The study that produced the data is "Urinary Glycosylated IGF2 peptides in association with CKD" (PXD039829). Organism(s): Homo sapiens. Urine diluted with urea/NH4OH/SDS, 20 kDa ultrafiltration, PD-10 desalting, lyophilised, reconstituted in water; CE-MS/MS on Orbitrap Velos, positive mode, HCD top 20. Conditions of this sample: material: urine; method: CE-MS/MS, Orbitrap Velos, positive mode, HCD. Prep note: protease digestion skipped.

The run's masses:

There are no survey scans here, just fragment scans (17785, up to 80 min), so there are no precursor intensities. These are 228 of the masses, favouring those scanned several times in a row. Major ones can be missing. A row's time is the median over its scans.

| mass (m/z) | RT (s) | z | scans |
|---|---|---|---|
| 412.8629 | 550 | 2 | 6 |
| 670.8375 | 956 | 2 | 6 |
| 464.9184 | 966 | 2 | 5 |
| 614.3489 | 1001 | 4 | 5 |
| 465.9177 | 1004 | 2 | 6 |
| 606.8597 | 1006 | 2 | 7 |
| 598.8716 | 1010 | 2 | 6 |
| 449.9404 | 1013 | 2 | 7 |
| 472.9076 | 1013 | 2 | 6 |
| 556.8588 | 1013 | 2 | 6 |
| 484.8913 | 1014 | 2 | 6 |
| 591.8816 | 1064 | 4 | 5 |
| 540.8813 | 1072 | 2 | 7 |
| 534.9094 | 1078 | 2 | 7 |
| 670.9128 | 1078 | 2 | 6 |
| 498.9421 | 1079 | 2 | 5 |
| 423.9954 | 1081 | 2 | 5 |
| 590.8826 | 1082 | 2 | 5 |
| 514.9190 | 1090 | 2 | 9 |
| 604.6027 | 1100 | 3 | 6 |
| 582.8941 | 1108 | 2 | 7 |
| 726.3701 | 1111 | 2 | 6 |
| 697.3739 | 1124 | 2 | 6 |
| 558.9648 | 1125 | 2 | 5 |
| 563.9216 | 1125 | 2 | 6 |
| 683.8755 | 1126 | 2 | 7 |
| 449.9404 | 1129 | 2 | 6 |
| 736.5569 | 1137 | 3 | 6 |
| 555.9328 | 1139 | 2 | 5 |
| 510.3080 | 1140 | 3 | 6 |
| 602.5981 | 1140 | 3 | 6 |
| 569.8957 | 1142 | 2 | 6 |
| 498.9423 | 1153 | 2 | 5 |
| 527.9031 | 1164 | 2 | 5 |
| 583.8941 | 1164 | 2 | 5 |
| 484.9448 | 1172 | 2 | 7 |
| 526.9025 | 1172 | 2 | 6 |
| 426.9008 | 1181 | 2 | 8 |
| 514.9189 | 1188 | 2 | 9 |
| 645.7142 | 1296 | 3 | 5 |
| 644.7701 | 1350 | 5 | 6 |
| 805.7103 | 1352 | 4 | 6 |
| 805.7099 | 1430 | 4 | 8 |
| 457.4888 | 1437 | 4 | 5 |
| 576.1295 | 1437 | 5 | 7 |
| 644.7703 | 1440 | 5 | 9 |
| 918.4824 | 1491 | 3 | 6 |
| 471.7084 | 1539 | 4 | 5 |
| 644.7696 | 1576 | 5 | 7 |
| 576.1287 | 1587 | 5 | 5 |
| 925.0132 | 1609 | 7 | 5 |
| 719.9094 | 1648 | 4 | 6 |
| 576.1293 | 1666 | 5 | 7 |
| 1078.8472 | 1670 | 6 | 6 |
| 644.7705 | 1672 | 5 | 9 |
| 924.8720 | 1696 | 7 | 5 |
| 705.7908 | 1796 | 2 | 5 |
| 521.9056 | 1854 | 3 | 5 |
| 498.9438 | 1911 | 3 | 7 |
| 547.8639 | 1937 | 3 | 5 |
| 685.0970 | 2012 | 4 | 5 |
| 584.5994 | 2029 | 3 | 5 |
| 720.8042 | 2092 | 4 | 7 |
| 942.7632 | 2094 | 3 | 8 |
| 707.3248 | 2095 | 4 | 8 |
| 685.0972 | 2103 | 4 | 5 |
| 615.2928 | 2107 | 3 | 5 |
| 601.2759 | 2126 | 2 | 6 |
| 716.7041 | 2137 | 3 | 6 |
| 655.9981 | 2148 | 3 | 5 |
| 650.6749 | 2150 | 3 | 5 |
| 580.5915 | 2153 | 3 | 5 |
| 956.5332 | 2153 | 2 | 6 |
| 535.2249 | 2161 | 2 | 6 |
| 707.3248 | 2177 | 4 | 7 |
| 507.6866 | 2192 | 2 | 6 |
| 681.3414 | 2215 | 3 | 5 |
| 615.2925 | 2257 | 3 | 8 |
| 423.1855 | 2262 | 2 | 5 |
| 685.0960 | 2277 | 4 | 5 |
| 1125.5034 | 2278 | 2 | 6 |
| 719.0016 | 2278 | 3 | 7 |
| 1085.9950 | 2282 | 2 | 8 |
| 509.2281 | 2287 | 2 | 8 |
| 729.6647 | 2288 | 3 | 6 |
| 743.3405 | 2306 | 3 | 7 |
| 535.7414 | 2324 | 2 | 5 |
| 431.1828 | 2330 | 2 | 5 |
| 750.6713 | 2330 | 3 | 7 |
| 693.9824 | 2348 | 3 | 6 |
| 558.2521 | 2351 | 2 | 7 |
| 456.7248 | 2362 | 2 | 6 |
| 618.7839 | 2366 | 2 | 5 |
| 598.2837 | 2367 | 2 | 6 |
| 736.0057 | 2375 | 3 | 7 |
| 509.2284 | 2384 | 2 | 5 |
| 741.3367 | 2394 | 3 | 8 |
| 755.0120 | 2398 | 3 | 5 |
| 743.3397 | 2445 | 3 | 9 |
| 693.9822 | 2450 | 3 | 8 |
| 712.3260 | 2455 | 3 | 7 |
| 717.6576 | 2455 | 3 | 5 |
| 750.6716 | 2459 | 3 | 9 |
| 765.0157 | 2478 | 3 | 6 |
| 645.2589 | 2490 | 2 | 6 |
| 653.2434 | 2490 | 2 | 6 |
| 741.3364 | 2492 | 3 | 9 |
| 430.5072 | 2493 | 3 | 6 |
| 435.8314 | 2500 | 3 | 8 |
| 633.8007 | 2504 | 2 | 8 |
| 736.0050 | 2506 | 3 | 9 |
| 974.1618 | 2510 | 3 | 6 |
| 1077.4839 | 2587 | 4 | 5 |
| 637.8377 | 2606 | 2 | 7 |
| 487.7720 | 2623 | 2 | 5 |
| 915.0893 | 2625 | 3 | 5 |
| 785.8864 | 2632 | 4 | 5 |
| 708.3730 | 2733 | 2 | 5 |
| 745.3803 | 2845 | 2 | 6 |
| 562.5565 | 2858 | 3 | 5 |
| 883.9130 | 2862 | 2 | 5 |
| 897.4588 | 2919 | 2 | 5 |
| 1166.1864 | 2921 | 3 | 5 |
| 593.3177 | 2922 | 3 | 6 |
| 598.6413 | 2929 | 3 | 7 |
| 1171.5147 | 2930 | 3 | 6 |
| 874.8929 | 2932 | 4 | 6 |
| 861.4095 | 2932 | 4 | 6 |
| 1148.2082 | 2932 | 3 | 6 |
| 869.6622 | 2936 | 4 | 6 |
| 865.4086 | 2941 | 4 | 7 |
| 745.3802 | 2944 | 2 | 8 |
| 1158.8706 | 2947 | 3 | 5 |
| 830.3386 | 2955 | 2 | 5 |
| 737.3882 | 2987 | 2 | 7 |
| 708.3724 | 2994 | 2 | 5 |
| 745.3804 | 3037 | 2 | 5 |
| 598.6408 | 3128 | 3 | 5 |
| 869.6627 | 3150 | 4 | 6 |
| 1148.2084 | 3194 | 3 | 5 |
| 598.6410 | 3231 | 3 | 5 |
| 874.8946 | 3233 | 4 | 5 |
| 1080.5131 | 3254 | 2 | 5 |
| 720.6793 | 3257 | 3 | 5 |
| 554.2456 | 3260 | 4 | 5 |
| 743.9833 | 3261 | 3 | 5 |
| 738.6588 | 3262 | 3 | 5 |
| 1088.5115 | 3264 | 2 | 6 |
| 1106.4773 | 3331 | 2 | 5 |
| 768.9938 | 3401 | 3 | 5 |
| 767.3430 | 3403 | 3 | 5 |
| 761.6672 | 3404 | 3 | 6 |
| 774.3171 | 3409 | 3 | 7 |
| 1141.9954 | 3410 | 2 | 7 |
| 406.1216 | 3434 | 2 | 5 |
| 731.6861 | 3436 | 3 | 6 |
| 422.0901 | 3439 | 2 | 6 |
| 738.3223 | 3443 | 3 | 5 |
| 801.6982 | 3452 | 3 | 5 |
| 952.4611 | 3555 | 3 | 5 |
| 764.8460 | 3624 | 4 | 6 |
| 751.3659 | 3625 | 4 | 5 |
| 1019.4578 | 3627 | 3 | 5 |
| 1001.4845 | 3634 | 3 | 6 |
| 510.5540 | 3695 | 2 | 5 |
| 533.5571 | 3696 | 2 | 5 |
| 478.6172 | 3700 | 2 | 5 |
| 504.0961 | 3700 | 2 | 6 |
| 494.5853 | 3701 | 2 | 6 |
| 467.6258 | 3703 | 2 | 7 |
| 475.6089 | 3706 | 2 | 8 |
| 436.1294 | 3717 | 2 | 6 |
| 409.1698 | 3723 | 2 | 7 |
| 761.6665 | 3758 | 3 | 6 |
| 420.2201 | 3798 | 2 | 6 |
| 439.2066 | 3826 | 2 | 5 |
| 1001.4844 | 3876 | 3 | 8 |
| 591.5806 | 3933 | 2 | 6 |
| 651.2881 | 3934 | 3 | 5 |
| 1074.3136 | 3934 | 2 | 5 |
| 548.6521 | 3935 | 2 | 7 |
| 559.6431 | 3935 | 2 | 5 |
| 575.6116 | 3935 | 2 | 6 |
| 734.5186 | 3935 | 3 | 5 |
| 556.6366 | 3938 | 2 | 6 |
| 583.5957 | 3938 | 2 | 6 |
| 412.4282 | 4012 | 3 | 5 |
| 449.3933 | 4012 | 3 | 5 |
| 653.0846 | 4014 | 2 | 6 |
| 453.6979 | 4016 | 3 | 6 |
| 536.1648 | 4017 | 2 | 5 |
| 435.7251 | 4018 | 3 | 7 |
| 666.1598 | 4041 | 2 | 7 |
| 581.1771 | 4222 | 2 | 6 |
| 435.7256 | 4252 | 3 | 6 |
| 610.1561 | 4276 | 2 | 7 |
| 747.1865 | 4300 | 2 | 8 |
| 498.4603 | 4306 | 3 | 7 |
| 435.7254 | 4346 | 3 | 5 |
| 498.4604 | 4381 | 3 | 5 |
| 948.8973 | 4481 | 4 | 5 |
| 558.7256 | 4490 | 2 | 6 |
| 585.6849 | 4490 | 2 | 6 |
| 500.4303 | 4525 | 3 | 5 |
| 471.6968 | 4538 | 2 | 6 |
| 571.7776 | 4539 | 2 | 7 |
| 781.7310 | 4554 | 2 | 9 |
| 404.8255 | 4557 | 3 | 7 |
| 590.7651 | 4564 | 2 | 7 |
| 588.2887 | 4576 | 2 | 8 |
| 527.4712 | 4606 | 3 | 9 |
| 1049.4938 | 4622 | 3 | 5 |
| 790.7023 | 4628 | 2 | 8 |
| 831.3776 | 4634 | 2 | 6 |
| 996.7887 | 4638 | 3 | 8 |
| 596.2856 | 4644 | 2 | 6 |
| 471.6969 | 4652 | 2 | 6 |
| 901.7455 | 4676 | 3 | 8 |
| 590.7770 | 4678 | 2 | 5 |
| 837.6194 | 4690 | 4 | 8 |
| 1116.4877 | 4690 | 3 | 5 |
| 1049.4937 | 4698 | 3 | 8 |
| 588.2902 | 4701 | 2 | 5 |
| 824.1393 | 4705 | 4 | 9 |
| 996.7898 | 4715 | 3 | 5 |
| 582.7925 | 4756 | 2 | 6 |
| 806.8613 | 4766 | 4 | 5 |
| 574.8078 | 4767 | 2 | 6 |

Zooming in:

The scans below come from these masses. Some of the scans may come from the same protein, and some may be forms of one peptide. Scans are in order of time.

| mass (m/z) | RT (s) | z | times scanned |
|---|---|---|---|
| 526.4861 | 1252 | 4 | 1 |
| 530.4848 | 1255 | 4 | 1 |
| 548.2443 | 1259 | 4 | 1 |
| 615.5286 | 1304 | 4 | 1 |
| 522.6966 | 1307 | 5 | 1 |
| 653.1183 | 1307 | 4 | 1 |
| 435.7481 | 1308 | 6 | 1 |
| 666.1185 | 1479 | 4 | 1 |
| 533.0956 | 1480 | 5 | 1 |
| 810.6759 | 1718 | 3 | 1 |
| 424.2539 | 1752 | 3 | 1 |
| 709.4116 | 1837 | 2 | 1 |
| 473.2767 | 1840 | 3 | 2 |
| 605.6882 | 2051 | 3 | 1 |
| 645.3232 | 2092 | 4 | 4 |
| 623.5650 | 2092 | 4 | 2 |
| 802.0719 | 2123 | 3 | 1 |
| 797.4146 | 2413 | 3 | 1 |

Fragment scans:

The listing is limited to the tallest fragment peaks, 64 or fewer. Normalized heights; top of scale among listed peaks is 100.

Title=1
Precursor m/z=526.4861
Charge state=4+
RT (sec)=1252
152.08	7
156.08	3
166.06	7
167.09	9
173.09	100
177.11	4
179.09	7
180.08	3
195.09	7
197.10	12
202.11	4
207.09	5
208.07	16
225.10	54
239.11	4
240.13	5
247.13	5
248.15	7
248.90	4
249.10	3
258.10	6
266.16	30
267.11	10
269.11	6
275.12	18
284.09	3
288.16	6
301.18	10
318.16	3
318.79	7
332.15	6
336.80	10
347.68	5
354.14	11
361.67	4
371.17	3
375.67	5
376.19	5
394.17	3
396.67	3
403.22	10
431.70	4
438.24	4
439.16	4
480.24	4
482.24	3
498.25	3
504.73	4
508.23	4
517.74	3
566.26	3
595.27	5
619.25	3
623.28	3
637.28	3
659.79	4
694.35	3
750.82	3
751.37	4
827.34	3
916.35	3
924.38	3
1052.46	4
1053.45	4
Top hit: SHEKMHEGDEGPGHHHKPG
How sure: 0.99
Competing matches: none close
From: Protein S100-A9 (S100A9, P06702)
Interpreted peaks:
m/z 173.09: y2
m/z 301.18: y3
m/z 438.24: y4
m/z 288.16: y5++
m/z 504.73: y18++++
m/z 225.10: b2
m/z 354.14: b3
m/z 482.24: b4
m/z 375.67: b6++
m/z 619.25: b11++
m/z 517.74: y10-H2O++
m/z 207.09: b2-H2O
m/z 595.27: b5-H2O
m/z 197.10: a2
m/z 167.09: internal GH-CO
m/z 195.09: internal GH
m/z 239.11: internal HE-CO
m/z 247.13: internal HH-CO
m/z 249.10: internal HE-H2O
m/z 266.16: internal HK
m/z 267.11: internal HE
m/z 269.11: internal MH
m/z 275.12: internal HH
m/z 403.22: internal HHK
m/z 439.16: internal HEGD
m/z 566.26: internal PGHHH
m/z 694.35: internal PGHHHK

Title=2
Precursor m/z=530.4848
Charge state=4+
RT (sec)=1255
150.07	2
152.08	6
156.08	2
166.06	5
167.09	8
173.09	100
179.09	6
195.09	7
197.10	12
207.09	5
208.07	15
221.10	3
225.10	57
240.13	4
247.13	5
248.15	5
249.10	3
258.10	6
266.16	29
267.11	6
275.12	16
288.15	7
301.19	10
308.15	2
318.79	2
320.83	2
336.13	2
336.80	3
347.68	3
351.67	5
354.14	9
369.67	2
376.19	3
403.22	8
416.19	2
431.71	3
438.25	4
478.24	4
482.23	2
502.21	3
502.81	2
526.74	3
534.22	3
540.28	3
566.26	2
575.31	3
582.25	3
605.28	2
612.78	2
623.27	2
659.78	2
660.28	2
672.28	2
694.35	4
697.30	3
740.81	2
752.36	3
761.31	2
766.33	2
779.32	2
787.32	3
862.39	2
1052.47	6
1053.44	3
Against scan 1, the neutral mass is about 15.99 Da heavier. Recurring here: that scan's b2, b3, b4, y2, y3, y4 and y5++.
Top hit: SHEKM(+15.99)HEGDEGPGHHHKPG
How sure: 0.95
Competing matches: none close
From: Protein S100-A9 (S100A9, P06702)
Interpreted peaks:
m/z 173.09: y2
m/z 301.19: y3
m/z 438.25: y4
m/z 575.31: y5
m/z 288.15: y5++
m/z 612.78: y12++
m/z 225.10: b2
m/z 354.14: b3
m/z 482.23: b4
m/z 766.33: b6
m/z 534.22: b9++
m/z 752.36: y7-NH3
m/z 207.09: b2-H2O
m/z 336.13: b3-H2O
m/z 197.10: a2
m/z 167.09: internal GH-CO
m/z 195.09: internal GH
m/z 247.13: internal HH-CO
m/z 249.10: internal HE-H2O
m/z 266.16: internal HK
m/z 267.11: internal HE
m/z 275.12: internal HH
m/z 403.22: internal HHK
m/z 540.28: internal HHHK
m/z 566.26: internal PGHHH
m/z 694.35: internal PGHHHK

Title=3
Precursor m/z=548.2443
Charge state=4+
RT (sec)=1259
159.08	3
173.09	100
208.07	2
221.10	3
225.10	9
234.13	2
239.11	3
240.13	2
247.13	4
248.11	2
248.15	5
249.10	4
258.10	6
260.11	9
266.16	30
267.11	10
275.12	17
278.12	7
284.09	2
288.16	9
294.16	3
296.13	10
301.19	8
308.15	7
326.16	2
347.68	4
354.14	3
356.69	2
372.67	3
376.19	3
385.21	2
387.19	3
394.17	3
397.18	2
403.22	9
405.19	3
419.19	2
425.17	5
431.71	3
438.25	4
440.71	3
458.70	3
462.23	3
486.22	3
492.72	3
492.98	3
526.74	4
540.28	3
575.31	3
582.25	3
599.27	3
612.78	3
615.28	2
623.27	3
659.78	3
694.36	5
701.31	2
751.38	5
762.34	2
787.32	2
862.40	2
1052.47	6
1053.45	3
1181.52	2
Against scan 2, the neutral mass is about 71.04 Da heavier. Shared peaks include scan 2's y2, y3, y4, y5, y5++ and y12++. Moved by the same mass: scan 2's b2 to 296.13 (b3 here), b3 to 425.17 (b4 here).
Top hit: ASHEKM(+15.99)HEGDEGPGHHHKPG
How sure: 0.95
Competing matches: none close
From: Protein S100-A9 (S100A9, P06702)
Interpreted peaks:
m/z 173.09: y2
m/z 301.19: y3
m/z 438.25: y4
m/z 575.31: y5
m/z 288.16: y5++
m/z 356.69: y6++
m/z 462.23: y9++
m/z 612.78: y12++
m/z 159.08: b2
m/z 296.13: b3
m/z 425.17: b4
m/z 419.19: b7++
m/z 278.12: b3-H2O
m/z 397.18: a4
m/z 225.10: internal SH
m/z 239.11: internal HE-CO
m/z 247.13: internal HH-CO
m/z 249.10: internal HE-H2O
m/z 266.16: internal HK
m/z 267.11: internal HE
m/z 275.12: internal HH
m/z 354.14: internal SHE
m/z 403.22: internal HHK
m/z 540.28: internal HHHK
m/z 694.36: internal PGHHHK

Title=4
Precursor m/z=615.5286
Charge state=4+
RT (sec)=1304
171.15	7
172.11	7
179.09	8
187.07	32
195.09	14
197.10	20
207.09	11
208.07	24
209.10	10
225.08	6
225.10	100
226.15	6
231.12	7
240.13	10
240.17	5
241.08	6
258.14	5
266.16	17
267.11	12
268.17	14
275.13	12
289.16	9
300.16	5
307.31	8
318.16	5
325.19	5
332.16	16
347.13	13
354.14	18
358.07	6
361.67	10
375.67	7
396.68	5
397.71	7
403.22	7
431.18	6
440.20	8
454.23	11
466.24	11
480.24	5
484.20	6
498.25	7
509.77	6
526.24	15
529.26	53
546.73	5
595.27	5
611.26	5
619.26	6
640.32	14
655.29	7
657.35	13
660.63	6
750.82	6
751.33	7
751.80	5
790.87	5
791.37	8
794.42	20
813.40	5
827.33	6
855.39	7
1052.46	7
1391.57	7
Relative to scan 1, this peptide measures about 356.17 Da heavier. Recurring here: that scan's b2, b3, b6++ and b11++. Shifted by that mass, divided by the ion's charge: scan 1's y2 to 529.26 (y6 here), y3 to 657.35 (y7 here), y4 to 794.42 (y8 here), y5++ to 466.24 (y9++ here).
Top hit: SHEKMHEGDEGPGHHHKPGLGEG
How sure: 0.99
Competing matches: none close
From: Protein S100-A9 (S100A9, P06702)
Interpreted peaks:
m/z 529.26: y6
m/z 657.35: y7
m/z 794.42: y8
m/z 397.71: y8++
m/z 466.24: y9++
m/z 640.32: y13++
m/z 790.87: y16++
m/z 855.39: y17++
m/z 791.37: y22+++
m/z 225.10: b2
m/z 354.14: b3
m/z 375.67: b6++
m/z 440.20: b7++
m/z 619.26: b11++
m/z 1391.57: b13
m/z 187.07: y2-H2O
m/z 207.09: b2-H2O
m/z 595.27: b5-H2O
m/z 431.18: b7-H2O++
m/z 197.10: a2
m/z 611.26: precursor-NH3++++
m/z 195.09: internal GH
m/z 226.15: internal KP
m/z 240.13: internal EK-H2O
m/z 258.14: internal EK
m/z 266.16: internal HK
m/z 267.11: internal HE
m/z 268.17: internal PGL
m/z 275.13: internal HH
m/z 300.16: internal LGE
m/z 325.19: internal PGLG
m/z 403.22: internal HHK
m/z 454.23: internal PGLGE

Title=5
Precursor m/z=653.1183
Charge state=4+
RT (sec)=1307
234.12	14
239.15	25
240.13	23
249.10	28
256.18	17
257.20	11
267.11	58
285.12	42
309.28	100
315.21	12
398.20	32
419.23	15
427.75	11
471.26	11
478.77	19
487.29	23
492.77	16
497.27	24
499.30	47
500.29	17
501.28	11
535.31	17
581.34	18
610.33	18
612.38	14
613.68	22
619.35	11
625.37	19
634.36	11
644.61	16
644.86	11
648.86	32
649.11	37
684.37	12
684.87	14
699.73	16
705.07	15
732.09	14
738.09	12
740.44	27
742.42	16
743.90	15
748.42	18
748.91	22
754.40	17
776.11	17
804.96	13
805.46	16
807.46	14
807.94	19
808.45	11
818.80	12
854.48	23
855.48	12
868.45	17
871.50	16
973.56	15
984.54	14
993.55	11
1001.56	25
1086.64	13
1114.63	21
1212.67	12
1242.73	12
Top hit: VRKDLQNFLKKENKNEKVIEH
How sure: 0.99
Competing matches: none close
From: Protein S100-A9 (S100A9, P06702)
Interpreted peaks:
m/z 285.12: y2
m/z 398.20: y3
m/z 497.27: y4
m/z 625.37: y5
m/z 754.40: y6
m/z 868.45: y7
m/z 684.37: y11++
m/z 748.42: y12++
m/z 804.96: y13++
m/z 256.18: b2
m/z 499.30: b4
m/z 612.38: b5
m/z 740.44: b6
m/z 854.48: b7
m/z 427.75: b7++
m/z 1001.56: b8
m/z 501.28: b8++
m/z 1114.63: b9
m/z 1242.73: b10
m/z 807.46: b13++
m/z 581.34: b14+++
m/z 619.35: b15+++
m/z 705.07: b17+++
m/z 738.09: b18+++
m/z 818.80: b20+++
m/z 267.11: y2-H2O
m/z 240.13: y4-H2O++
m/z 239.15: b2-NH3
m/z 419.23: b7-NH3++
m/z 973.56: a8
m/z 1086.64: a9
m/z 648.86: precursor-NH3++++
m/z 257.20: internal KK
m/z 649.11: precursor-NH3++++ 13C
m/z 684.87: y11++ 13C
m/z 748.91: y12++ 13C
m/z 805.46: y13++ 13C

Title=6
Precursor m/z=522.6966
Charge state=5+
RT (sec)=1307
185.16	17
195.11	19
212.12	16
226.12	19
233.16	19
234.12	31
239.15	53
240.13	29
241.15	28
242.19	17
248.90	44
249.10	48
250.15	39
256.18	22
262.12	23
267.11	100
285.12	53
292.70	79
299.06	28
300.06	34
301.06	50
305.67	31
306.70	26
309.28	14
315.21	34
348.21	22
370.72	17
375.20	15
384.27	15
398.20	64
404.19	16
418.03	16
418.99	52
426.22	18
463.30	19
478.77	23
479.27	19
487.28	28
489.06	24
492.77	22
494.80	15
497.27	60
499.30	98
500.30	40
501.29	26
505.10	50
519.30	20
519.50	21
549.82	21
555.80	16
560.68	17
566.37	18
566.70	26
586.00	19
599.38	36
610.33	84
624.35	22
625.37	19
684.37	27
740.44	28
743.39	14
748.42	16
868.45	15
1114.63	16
Same neutral mass as scan 5, at another charge and at about the same time. Shared peaks include that scan's b9, y2, y3, y4, y5, y7, y11++ and y12++.
Top hit: VRKDLQNFLKKENKNEKVIEH
How sure: 0.99
Competing matches: none close
From: Protein S100-A9 (S100A9, P06702)
Interpreted peaks:
m/z 285.12: y2
m/z 398.20: y3
m/z 497.27: y4
m/z 625.37: y5
m/z 868.45: y7
m/z 555.80: y9++
m/z 684.37: y11++
m/z 748.42: y12++
m/z 586.00: y14+++
m/z 256.18: b2
m/z 384.27: b3
m/z 499.30: b4
m/z 250.15: b4++
m/z 306.70: b5++
m/z 740.44: b6
m/z 370.72: b6++
m/z 501.29: b8++
m/z 1114.63: b9
m/z 267.11: y2-H2O
m/z 479.27: y4-H2O
m/z 240.13: y4-H2O++
m/z 426.22: y7-NH3++
m/z 239.15: b2-NH3
m/z 241.15: b4-H2O++
m/z 492.77: b8-NH3++
m/z 519.30: precursor-NH3^5
m/z 234.12: internal NF-CO
m/z 242.19: internal LK
m/z 262.12: internal NF
m/z 375.20: internal NFL
m/z 519.50: precursor-NH3^5 13C

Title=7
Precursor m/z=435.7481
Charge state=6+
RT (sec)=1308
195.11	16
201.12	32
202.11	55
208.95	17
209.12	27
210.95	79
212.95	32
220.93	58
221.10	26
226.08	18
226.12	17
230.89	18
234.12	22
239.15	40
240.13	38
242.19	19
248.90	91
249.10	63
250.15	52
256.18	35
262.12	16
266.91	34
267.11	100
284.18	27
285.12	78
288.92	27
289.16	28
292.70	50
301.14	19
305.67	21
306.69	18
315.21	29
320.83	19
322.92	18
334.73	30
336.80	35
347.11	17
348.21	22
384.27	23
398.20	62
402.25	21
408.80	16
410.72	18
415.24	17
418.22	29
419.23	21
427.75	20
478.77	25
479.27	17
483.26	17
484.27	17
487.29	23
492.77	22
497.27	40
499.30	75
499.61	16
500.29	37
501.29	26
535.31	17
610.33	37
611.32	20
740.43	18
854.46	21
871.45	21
Same neutral mass as scan 5, in a different charge state and at about the same time. Recurring here: that scan's b2, b4, b6, b7++, b8++, y2, y3 and y4.
Top hit: VRKDLQNFLKKENKNEKVIEH
How sure: 0.99
Competing matches: none close
From: Protein S100-A9 (S100A9, P06702)
Interpreted peaks:
m/z 285.12: y2
m/z 398.20: y3
m/z 497.27: y4
m/z 256.18: b2
m/z 384.27: b3
m/z 499.30: b4
m/z 250.15: b4++
m/z 306.69: b5++
m/z 740.43: b6
m/z 427.75: b7++
m/z 501.29: b8++
m/z 267.11: y2-H2O
m/z 479.27: y4-H2O
m/z 240.13: y4-H2O++
m/z 239.15: b2-NH3
m/z 419.23: b7-NH3++
m/z 492.77: b8-NH3++

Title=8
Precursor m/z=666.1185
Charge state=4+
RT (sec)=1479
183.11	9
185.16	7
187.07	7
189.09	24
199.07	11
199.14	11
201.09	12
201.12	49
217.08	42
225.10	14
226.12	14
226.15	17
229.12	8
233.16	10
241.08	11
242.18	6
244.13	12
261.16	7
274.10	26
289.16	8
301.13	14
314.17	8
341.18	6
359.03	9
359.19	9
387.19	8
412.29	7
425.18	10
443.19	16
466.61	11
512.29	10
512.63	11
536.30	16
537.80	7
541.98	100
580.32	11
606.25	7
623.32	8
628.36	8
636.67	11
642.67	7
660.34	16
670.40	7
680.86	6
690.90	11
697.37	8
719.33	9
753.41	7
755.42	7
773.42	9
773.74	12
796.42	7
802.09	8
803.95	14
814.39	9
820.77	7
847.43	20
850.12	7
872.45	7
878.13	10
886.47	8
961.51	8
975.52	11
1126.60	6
Top hit: LSEGLKLVDKFLEDVKKLYHSEA
How sure: 0.90
Competing matches: none close
From: Alpha-1-antitrypsin (SERPINA1, P01009)
Interpreted peaks:
m/z 443.19: y4
m/z 606.25: y5
m/z 719.33: y6
m/z 847.43: y7
m/z 975.52: y8
m/z 537.80: y9++
m/z 850.12: y22+++
m/z 201.12: b2
m/z 387.19: b4
m/z 628.36: b6
m/z 201.09: y2-H2O
m/z 425.18: y4-H2O
m/z 183.11: b2-H2O
m/z 274.10: internal SEG
m/z 412.29: internal GLKL

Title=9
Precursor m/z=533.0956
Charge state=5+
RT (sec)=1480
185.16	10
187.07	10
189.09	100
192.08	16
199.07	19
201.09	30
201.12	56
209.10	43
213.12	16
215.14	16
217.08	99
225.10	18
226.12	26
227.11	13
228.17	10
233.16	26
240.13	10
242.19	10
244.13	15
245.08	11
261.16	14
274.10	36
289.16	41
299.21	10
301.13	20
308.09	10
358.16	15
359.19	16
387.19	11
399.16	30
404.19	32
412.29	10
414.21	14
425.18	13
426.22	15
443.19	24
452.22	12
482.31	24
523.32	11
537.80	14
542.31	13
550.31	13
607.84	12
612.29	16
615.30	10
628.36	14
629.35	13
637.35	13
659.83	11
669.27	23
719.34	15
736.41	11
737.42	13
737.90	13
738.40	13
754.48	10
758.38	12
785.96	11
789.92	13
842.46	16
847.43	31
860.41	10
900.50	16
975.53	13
The same neutral mass as scan 8, in a different charge state and at about the same time. Recurring here: scan 8's b2, b4, b6, y4, y6, y7, y8 and y9++.
Top hit: LSEGLKLVDKFLEDVKKLYHSEA
How sure: 0.90
Competing matches: none close
From: Alpha-1-antitrypsin (SERPINA1, P01009)
Interpreted peaks:
m/z 443.19: y4
m/z 719.34: y6
m/z 847.43: y7
m/z 975.53: y8
m/z 537.80: y9++
m/z 659.83: y11++
m/z 789.92: y13++
m/z 201.12: b2
m/z 387.19: b4
m/z 628.36: b6
m/z 542.31: b10++
m/z 201.09: y2-H2O
m/z 425.18: y4-H2O
m/z 359.19: a4
m/z 274.10: internal SEG
m/z 299.21: internal GLK
m/z 358.16: internal LED
m/z 412.29: internal GLKL
m/z 414.21: internal LYH

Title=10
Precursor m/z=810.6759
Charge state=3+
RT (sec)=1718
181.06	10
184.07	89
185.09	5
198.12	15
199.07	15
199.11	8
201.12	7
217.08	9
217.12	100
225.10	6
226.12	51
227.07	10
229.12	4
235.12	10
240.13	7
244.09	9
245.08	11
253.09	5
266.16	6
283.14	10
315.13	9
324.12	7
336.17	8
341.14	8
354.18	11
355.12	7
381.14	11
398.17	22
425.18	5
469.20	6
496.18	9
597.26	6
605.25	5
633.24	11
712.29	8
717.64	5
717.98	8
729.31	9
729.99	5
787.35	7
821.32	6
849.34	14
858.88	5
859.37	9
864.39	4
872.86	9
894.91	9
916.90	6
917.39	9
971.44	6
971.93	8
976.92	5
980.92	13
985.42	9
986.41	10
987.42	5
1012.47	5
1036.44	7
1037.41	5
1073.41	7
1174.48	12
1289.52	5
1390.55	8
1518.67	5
Top hit: EDPQGDAAQKTDTSHHDQDHPT
How sure: 0.99
Competing matches: none close
From: Alpha-1-antitrypsin (SERPINA1, P01009)
Interpreted peaks:
m/z 217.12: y2
m/z 354.18: y3
m/z 469.20: y4
m/z 597.26: y5
m/z 712.29: y6
m/z 849.34: y7
m/z 425.18: y7++
m/z 986.41: y8
m/z 1174.48: y10
m/z 1289.52: y11
m/z 1390.55: y12
m/z 1518.67: y13
m/z 859.37: y15++
m/z 894.91: y16++
m/z 980.92: y18++
m/z 245.08: b2
m/z 917.39: b17++
m/z 199.11: y2-H2O
m/z 336.17: y3-H2O
m/z 971.93: y18-H2O++
m/z 1036.44: y19-NH3++
m/z 227.07: b2-H2O
m/z 324.12: b3-H2O
m/z 217.08: a2
m/z 198.12: internal PQ-CO
m/z 226.12: internal PQ
m/z 235.12: internal HP
m/z 244.09: internal DQ
m/z 253.09: internal HD
m/z 283.14: internal PQG
m/z 315.13: internal GDAA
m/z 341.14: internal DPQ
m/z 398.17: internal DPQG
m/z 496.18: internal HDQD

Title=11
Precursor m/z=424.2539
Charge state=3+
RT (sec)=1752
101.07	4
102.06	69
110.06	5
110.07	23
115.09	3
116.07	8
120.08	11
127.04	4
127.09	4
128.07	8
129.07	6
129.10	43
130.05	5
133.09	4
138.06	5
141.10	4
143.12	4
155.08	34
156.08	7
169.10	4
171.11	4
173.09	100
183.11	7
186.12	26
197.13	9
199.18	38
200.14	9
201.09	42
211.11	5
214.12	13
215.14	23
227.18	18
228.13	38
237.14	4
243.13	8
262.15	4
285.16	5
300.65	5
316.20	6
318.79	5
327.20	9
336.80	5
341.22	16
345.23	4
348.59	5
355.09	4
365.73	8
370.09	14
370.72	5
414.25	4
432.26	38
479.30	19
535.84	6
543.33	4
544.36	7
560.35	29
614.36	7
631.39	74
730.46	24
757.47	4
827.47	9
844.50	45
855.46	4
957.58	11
Top hit: AEILNVAKGIRS
How sure: 0.99
Competing matches: none close
From: Collagen alpha-1(XVIII) chain (COL18A1, P39060)
Interpreted peaks:
m/z 262.15: y2
m/z 432.26: y4
m/z 560.35: y5
m/z 631.39: y6
m/z 316.20: y6++
m/z 730.46: y7
m/z 365.73: y7++
m/z 844.50: y8
m/z 957.58: y9
m/z 479.30: y9++
m/z 535.84: y10++
m/z 201.09: b2
m/z 414.25: y4-H2O
m/z 543.33: y5-NH3
m/z 614.36: y6-NH3
m/z 827.47: y8-NH3
m/z 173.09: a2
m/z 143.12: internal VA-CO
m/z 171.11: internal VA
m/z 186.12: internal KG
m/z 199.18: internal IL-CO
m/z 200.14: internal AK
m/z 214.12: internal NV
m/z 215.14: internal EI-CO
m/z 227.18: internal IL
m/z 228.13: internal LN
m/z 243.13: internal EI
m/z 285.16: internal NVA
m/z 327.20: internal LNV
m/z 341.22: internal ILN
m/z 102.06: imm E

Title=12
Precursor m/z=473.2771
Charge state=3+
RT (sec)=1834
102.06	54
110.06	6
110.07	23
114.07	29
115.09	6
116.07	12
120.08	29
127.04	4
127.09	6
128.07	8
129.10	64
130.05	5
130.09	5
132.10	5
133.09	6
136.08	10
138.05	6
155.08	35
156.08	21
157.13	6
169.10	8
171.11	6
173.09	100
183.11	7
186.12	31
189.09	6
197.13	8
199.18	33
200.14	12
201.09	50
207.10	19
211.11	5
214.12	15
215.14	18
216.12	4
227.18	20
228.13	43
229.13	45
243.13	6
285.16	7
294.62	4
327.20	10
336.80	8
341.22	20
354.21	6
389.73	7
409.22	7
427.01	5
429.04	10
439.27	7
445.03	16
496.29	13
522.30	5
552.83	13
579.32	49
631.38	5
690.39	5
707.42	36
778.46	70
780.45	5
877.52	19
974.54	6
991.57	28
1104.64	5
Relative to scan 11, the neutral mass is about 147.07 Da heavier. Recurring here: scan 11's b2. Moved by the same mass, divided by the ion's charge: scan 11's y2 to 409.22 (y3 here), y4 to 579.32 (y5 here), y5 to 707.42 (y6 here), y6 to 778.46 (y7 here), y6++ to 389.73 (y7++ here).
Top hit: AEILNVAKGIRSF
How sure: 0.99
Competing matches: none close
From: Collagen alpha-1(XVIII) chain (COL18A1, P39060)
Interpreted peaks:
m/z 409.22: y3
m/z 522.30: y4
m/z 579.32: y5
m/z 707.42: y6
m/z 354.21: y6++
m/z 778.46: y7
m/z 389.73: y7++
m/z 877.52: y8
m/z 439.27: y8++
m/z 991.57: y9
m/z 496.29: y9++
m/z 1104.64: y10
m/z 552.83: y10++
m/z 201.09: b2
m/z 690.39: y6-NH3
m/z 974.54: y9-NH3
m/z 173.09: a2
m/z 285.16: internal NVA
m/z 327.20: internal LNV
m/z 341.22: internal ILN
m/z 102.06: imm E
m/z 120.08: imm F

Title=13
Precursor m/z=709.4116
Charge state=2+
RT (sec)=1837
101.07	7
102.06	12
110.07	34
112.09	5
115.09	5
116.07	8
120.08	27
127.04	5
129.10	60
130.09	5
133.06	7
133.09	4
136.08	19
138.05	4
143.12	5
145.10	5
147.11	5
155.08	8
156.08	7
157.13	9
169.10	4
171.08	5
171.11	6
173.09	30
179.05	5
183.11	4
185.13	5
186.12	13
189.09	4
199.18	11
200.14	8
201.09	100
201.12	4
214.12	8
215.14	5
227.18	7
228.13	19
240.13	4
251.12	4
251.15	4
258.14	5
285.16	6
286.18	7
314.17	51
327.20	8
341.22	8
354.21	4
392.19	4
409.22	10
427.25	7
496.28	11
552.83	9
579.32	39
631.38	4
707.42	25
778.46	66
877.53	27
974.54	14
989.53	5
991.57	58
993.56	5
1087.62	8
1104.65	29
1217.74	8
Same neutral mass as scan 12, at another charge and at about the same time. The peaks in common include that scan's y6, y6++, y7, y8, y9, y9++, y10 and y10++.
Top hit: AEILNVAKGIRSF
How sure: 0.99
Competing matches: none close
From: Collagen alpha-1(XVIII) chain (COL18A1, P39060)
Interpreted peaks:
m/z 409.22: y3
m/z 579.32: y5
m/z 707.42: y6
m/z 354.21: y6++
m/z 778.46: y7
m/z 877.53: y8
m/z 991.57: y9
m/z 496.28: y9++
m/z 1104.65: y10
m/z 552.83: y10++
m/z 1217.74: y11
m/z 201.09: b2
m/z 314.17: b3
m/z 427.25: b4
m/z 392.19: y3-NH3
m/z 974.54: y9-NH3
m/z 1087.62: y10-NH3
m/z 173.09: a2
m/z 286.18: a3
m/z 143.12: internal VA-CO
m/z 171.11: internal VA
m/z 186.12: internal KG
m/z 199.18: internal IL-CO
m/z 200.14: internal AK
m/z 214.12: internal NV
m/z 227.18: internal IL
m/z 228.13: internal LN
m/z 285.16: internal NVA
m/z 327.20: internal LNV
m/z 341.22: internal ILN
m/z 102.06: imm E
m/z 112.09: imm R-NH3
m/z 120.08: imm F

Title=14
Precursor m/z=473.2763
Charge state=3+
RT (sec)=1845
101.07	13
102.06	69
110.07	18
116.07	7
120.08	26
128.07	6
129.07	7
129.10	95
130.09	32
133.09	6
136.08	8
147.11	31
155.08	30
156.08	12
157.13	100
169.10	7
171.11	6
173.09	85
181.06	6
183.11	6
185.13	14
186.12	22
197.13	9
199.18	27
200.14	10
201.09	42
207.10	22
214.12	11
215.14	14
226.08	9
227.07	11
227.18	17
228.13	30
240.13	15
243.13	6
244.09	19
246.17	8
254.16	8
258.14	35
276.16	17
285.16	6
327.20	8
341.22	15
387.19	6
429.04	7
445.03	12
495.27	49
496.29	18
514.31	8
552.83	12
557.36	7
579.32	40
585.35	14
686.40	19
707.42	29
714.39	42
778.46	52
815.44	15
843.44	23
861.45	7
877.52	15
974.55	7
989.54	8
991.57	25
The same neutral mass as scan 13, in a different charge state and at about the same time. The peaks in common include scan 13's b2, y5, y6, y7, y8, y9, y9++ and y10++.
Top hit: AEILNVAKGIRSF
How sure: 0.99
Competing matches: none close
From: Collagen alpha-1(XVIII) chain (COL18A1, P39060)
Interpreted peaks:
m/z 579.32: y5
m/z 707.42: y6
m/z 778.46: y7
m/z 877.52: y8
m/z 991.57: y9
m/z 496.29: y9++
m/z 552.83: y10++
m/z 201.09: b2
m/z 974.55: y9-NH3
m/z 173.09: a2
m/z 285.16: internal NVA
m/z 327.20: internal LNV
m/z 341.22: internal ILN
m/z 102.06: imm E
m/z 120.08: imm F

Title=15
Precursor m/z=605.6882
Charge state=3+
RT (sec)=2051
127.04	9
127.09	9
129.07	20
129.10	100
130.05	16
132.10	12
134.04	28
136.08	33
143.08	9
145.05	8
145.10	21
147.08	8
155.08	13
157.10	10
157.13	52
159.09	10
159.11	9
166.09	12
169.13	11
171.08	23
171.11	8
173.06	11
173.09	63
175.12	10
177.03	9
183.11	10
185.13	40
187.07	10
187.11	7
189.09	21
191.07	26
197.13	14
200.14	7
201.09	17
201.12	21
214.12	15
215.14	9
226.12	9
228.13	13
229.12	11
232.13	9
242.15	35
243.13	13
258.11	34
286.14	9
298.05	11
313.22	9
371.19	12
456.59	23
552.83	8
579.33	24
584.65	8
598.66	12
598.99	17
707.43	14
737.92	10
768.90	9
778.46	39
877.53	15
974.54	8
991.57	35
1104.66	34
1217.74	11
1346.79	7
Against scan 12, the neutral mass is about 397.23 Da heavier. Shared peaks include that scan's y5, y6, y7, y8, y9, y10 and y10++.
Top hit: IAGVGAEILNVAKGIRSF
How sure: 0.99
Competing matches: none close
From: Collagen alpha-1(XVIII) chain (COL18A1, P39060)
Interpreted peaks:
m/z 166.09: y1
m/z 579.33: y5
m/z 707.43: y6
m/z 778.46: y7
m/z 877.53: y8
m/z 991.57: y9
m/z 1104.66: y10
m/z 552.83: y10++
m/z 1217.74: y11
m/z 1346.79: y12
m/z 737.92: y14++
m/z 185.13: b2
m/z 242.15: b3
m/z 974.54: y9-NH3
m/z 157.13: a2
m/z 214.12: internal GVG
m/z 228.13: internal AGV
m/z 258.11: internal GAE
m/z 371.19: internal GAEI

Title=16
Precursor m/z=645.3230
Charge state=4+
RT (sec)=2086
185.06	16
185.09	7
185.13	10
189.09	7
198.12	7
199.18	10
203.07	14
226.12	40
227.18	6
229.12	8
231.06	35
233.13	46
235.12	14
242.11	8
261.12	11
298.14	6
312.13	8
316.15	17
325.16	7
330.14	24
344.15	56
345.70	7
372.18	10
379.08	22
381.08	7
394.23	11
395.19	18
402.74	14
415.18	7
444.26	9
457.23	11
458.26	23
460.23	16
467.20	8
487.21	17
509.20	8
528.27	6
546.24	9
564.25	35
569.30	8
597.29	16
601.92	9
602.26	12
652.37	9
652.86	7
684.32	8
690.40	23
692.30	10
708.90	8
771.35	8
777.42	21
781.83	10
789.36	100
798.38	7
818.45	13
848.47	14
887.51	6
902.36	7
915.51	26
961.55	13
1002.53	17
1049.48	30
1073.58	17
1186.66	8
Top hit: DDILASPPRLPEPQPYPGAPHHSS
How sure: 0.90
Competing matches: none close
From: Collagen alpha-1(XVIII) chain (COL18A1, P39060)
Interpreted peaks:
m/z 330.14: y3
m/z 467.20: y4
m/z 564.25: y5
m/z 789.36: y8
m/z 395.19: y8++
m/z 1049.48: y10
m/z 231.06: b2
m/z 344.15: b3
m/z 457.23: b4
m/z 528.27: b5
m/z 312.13: y3-H2O
m/z 546.24: y5-H2O
m/z 771.35: y8-H2O
m/z 798.38: y15-H2O++
m/z 597.29: b6-H2O
m/z 203.07: a2
m/z 316.15: a3
m/z 185.09: internal SP
m/z 185.13: internal LA
m/z 198.12: internal PQ-CO
m/z 199.18: internal IL-CO
m/z 226.12: internal PQ
m/z 227.18: internal IL
m/z 229.12: internal DI
m/z 233.13: internal PY-CO
m/z 235.12: internal PH
m/z 261.12: internal PY
m/z 372.18: internal PHH
m/z 460.23: internal PGAPH
m/z 690.40: internal PPRLPE

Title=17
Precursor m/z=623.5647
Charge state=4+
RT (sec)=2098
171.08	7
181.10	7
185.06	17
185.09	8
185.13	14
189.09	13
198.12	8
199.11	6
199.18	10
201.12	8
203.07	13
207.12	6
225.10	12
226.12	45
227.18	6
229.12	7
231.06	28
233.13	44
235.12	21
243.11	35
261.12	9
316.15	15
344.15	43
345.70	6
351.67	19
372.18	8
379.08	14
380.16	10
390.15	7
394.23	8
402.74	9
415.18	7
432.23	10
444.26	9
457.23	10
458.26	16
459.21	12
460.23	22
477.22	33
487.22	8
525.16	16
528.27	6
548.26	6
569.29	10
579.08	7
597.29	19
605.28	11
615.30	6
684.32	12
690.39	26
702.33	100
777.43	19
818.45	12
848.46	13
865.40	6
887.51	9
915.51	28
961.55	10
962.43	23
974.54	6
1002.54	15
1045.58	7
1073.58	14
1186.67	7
Compared with scan 16, this peptide measures about 87.03 Da lighter. Shared peaks include that scan's b2, b3, b4 and b5. Moved by the same mass, divided by the ion's charge: scan 16's y3 to 243.11 (y2 here), y4 to 380.16 (y3 here), y5 to 477.22 (y4 here), y8 to 702.33 (y7 here), y8++ to 351.67 (y7++ here).
Top hit: DDILASPPRLPEPQPYPGAPHHS
How sure: 0.99
Competing matches: none close
From: Collagen alpha-1(XVIII) chain (COL18A1, P39060)
Interpreted peaks:
m/z 243.11: y2
m/z 380.16: y3
m/z 477.22: y4
m/z 548.26: y5
m/z 605.28: y6
m/z 702.33: y7
m/z 351.67: y7++
m/z 865.40: y8
m/z 962.43: y9
m/z 231.06: b2
m/z 344.15: b3
m/z 457.23: b4
m/z 528.27: b5
m/z 615.30: b6
m/z 225.10: y2-H2O
m/z 459.21: y4-H2O
m/z 684.32: y7-H2O
m/z 597.29: b6-H2O
m/z 203.07: a2
m/z 316.15: a3
m/z 185.09: internal SP
m/z 185.13: internal LA
m/z 198.12: internal PQ-CO
m/z 199.18: internal IL-CO
m/z 201.12: internal DI-CO
m/z 207.12: internal PH-CO
m/z 226.12: internal PQ
m/z 227.18: internal IL
m/z 229.12: internal DI
m/z 233.13: internal PY-CO
m/z 235.12: internal PH
m/z 261.12: internal PY
m/z 372.18: internal PHH
m/z 460.23: internal PGAPH
m/z 690.39: internal PPRLPE

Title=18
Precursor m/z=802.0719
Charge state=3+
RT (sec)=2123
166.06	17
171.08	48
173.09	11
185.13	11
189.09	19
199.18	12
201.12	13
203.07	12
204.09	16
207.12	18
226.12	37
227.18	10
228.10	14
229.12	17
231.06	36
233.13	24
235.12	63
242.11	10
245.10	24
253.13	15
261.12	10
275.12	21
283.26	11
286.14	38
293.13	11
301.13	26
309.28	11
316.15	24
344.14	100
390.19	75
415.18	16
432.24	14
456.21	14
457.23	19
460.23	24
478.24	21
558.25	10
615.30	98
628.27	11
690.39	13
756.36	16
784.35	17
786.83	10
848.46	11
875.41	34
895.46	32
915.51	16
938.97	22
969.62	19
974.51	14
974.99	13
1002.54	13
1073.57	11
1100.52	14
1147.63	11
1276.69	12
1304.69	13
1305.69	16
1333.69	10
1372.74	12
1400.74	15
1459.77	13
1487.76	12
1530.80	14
Against scan 17, this peptide measures about 87.04 Da lighter. Recurring here: scan 17's b2, b3, b4 and b6. Moved by the same mass: that scan's y3 to 293.13 (y2 here), y4 to 390.19 (y3 here), y9 to 875.41 (y8 here).
Top hit: DDILASPPRLPEPQPYPGAPHH
How sure: 0.90
Competing matches: none close
From: Collagen alpha-1(XVIII) chain (COL18A1, P39060)
Interpreted peaks:
m/z 293.13: y2
m/z 390.19: y3
m/z 875.41: y8
m/z 1100.52: y10
m/z 938.97: y17++
m/z 231.06: b2
m/z 344.14: b3
m/z 457.23: b4
m/z 615.30: b6
m/z 1304.69: b12
m/z 895.46: b16++
m/z 275.12: y2-H2O
m/z 203.07: a2
m/z 316.15: a3
m/z 1276.69: a12
m/z 226.12: internal PGA
m/z 460.23: internal PGAPH
m/z 690.39: internal PPRLPE
m/z 1305.69: b12 13C

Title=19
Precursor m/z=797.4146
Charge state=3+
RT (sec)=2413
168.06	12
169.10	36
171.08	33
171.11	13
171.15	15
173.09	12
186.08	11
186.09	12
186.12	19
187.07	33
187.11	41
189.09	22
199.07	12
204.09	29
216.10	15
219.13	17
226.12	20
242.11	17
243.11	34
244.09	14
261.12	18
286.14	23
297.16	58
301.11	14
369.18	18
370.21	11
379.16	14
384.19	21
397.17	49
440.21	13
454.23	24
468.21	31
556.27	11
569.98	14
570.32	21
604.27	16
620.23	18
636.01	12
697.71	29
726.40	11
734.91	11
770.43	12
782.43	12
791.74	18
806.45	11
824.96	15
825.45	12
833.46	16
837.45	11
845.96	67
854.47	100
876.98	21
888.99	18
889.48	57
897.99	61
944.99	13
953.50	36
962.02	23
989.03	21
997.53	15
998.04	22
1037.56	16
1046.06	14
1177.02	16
Top hit: (-17.03)-QSTPAQSPAAGTVQGRVPSRRQQ
How sure: 0.90
Competing matches: none close
From: Cartilage intermediate layer protein 1 (CILP, O75339)
Interpreted peaks:
m/z 734.91: y13++
m/z 770.43: y14++
m/z 854.47: y16++
m/z 897.99: y17++
m/z 962.02: y18++
m/z 997.53: y19++
m/z 1046.06: y20++
m/z 697.71: y20+++
m/z 199.07: b2
m/z 397.17: b4
m/z 468.21: b5
m/z 845.96: y16-NH3++
m/z 888.99: y17-H2O++
m/z 889.48: y17-NH3++
m/z 953.50: y18-NH3++
m/z 379.16: b4-H2O
m/z 171.08: a2
m/z 369.18: a4
m/z 440.21: a5
m/z 791.74: precursor-NH3+++
m/z 169.10: internal PA
m/z 186.09: internal QG
m/z 189.09: internal ST
m/z 216.10: internal QS
m/z 286.14: internal STP
m/z 297.16: internal PAQ
m/z 384.19: internal PAQS
m/z 998.04: y19++ 13C

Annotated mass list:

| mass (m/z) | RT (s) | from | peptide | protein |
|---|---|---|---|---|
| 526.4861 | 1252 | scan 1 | SHEKMHEGDEGPGHHHKPG | S100A9 |
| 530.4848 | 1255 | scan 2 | SHEKM(+15.99)HEGDEGPGHHHKPG | S100A9 |
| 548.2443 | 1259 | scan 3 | ASHEKM(+15.99)HEGDEGPGHHHKPG | S100A9 |
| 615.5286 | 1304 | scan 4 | SHEKMHEGDEGPGHHHKPGLGEG | S100A9 |
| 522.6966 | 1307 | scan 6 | VRKDLQNFLKKENKNEKVIEH | S100A9 |
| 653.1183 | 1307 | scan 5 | VRKDLQNFLKKENKNEKVIEH | S100A9 |
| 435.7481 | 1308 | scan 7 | VRKDLQNFLKKENKNEKVIEH | S100A9 |
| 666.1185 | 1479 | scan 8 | LSEGLKLVDKFLEDVKKLYHSEA | SERPINA1 |
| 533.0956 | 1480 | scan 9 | LSEGLKLVDKFLEDVKKLYHSEA | SERPINA1 |
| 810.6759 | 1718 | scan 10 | EDPQGDAAQKTDTSHHDQDHPT | SERPINA1 |
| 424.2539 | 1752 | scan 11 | AEILNVAKGIRS | COL18A1 |
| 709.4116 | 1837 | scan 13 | AEILNVAKGIRSF | COL18A1 |
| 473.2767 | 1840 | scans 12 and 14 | AEILNVAKGIRSF | COL18A1 |
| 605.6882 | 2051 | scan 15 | IAGVGAEILNVAKGIRSF | COL18A1 |
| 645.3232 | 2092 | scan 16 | DDILASPPRLPEPQPYPGAPHHSS | COL18A1 |
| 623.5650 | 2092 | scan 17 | DDILASPPRLPEPQPYPGAPHHS | COL18A1 |
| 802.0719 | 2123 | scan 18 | DDILASPPRLPEPQPYPGAPHH | COL18A1 |
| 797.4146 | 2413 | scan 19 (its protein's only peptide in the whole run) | (-17.03)-QSTPAQSPAAGTVQGRVPSRRQQ | CILP (rests on one peptide) |

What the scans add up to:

- Scans 1, 2, 3, 4, 5, 6 and 7: 4 peptides of Protein S100-A9 (S100A9, P06702). These scans cover residues 41-61 and 89-112 of its 114 residues.
- Scans 8, 9 and 10: 2 peptides of Alpha-1-antitrypsin (SERPINA1, P01009). These scans cover residues 25-46 and 144-166 of its 418 residues.
- Scans 11, 12, 13, 14, 15, 16, 17 and 18: 6 peptides of Collagen alpha-1(XVIII) chain (COL18A1, P39060). These scans cover residues 107-124 and 1534-1557 of its 1754 residues.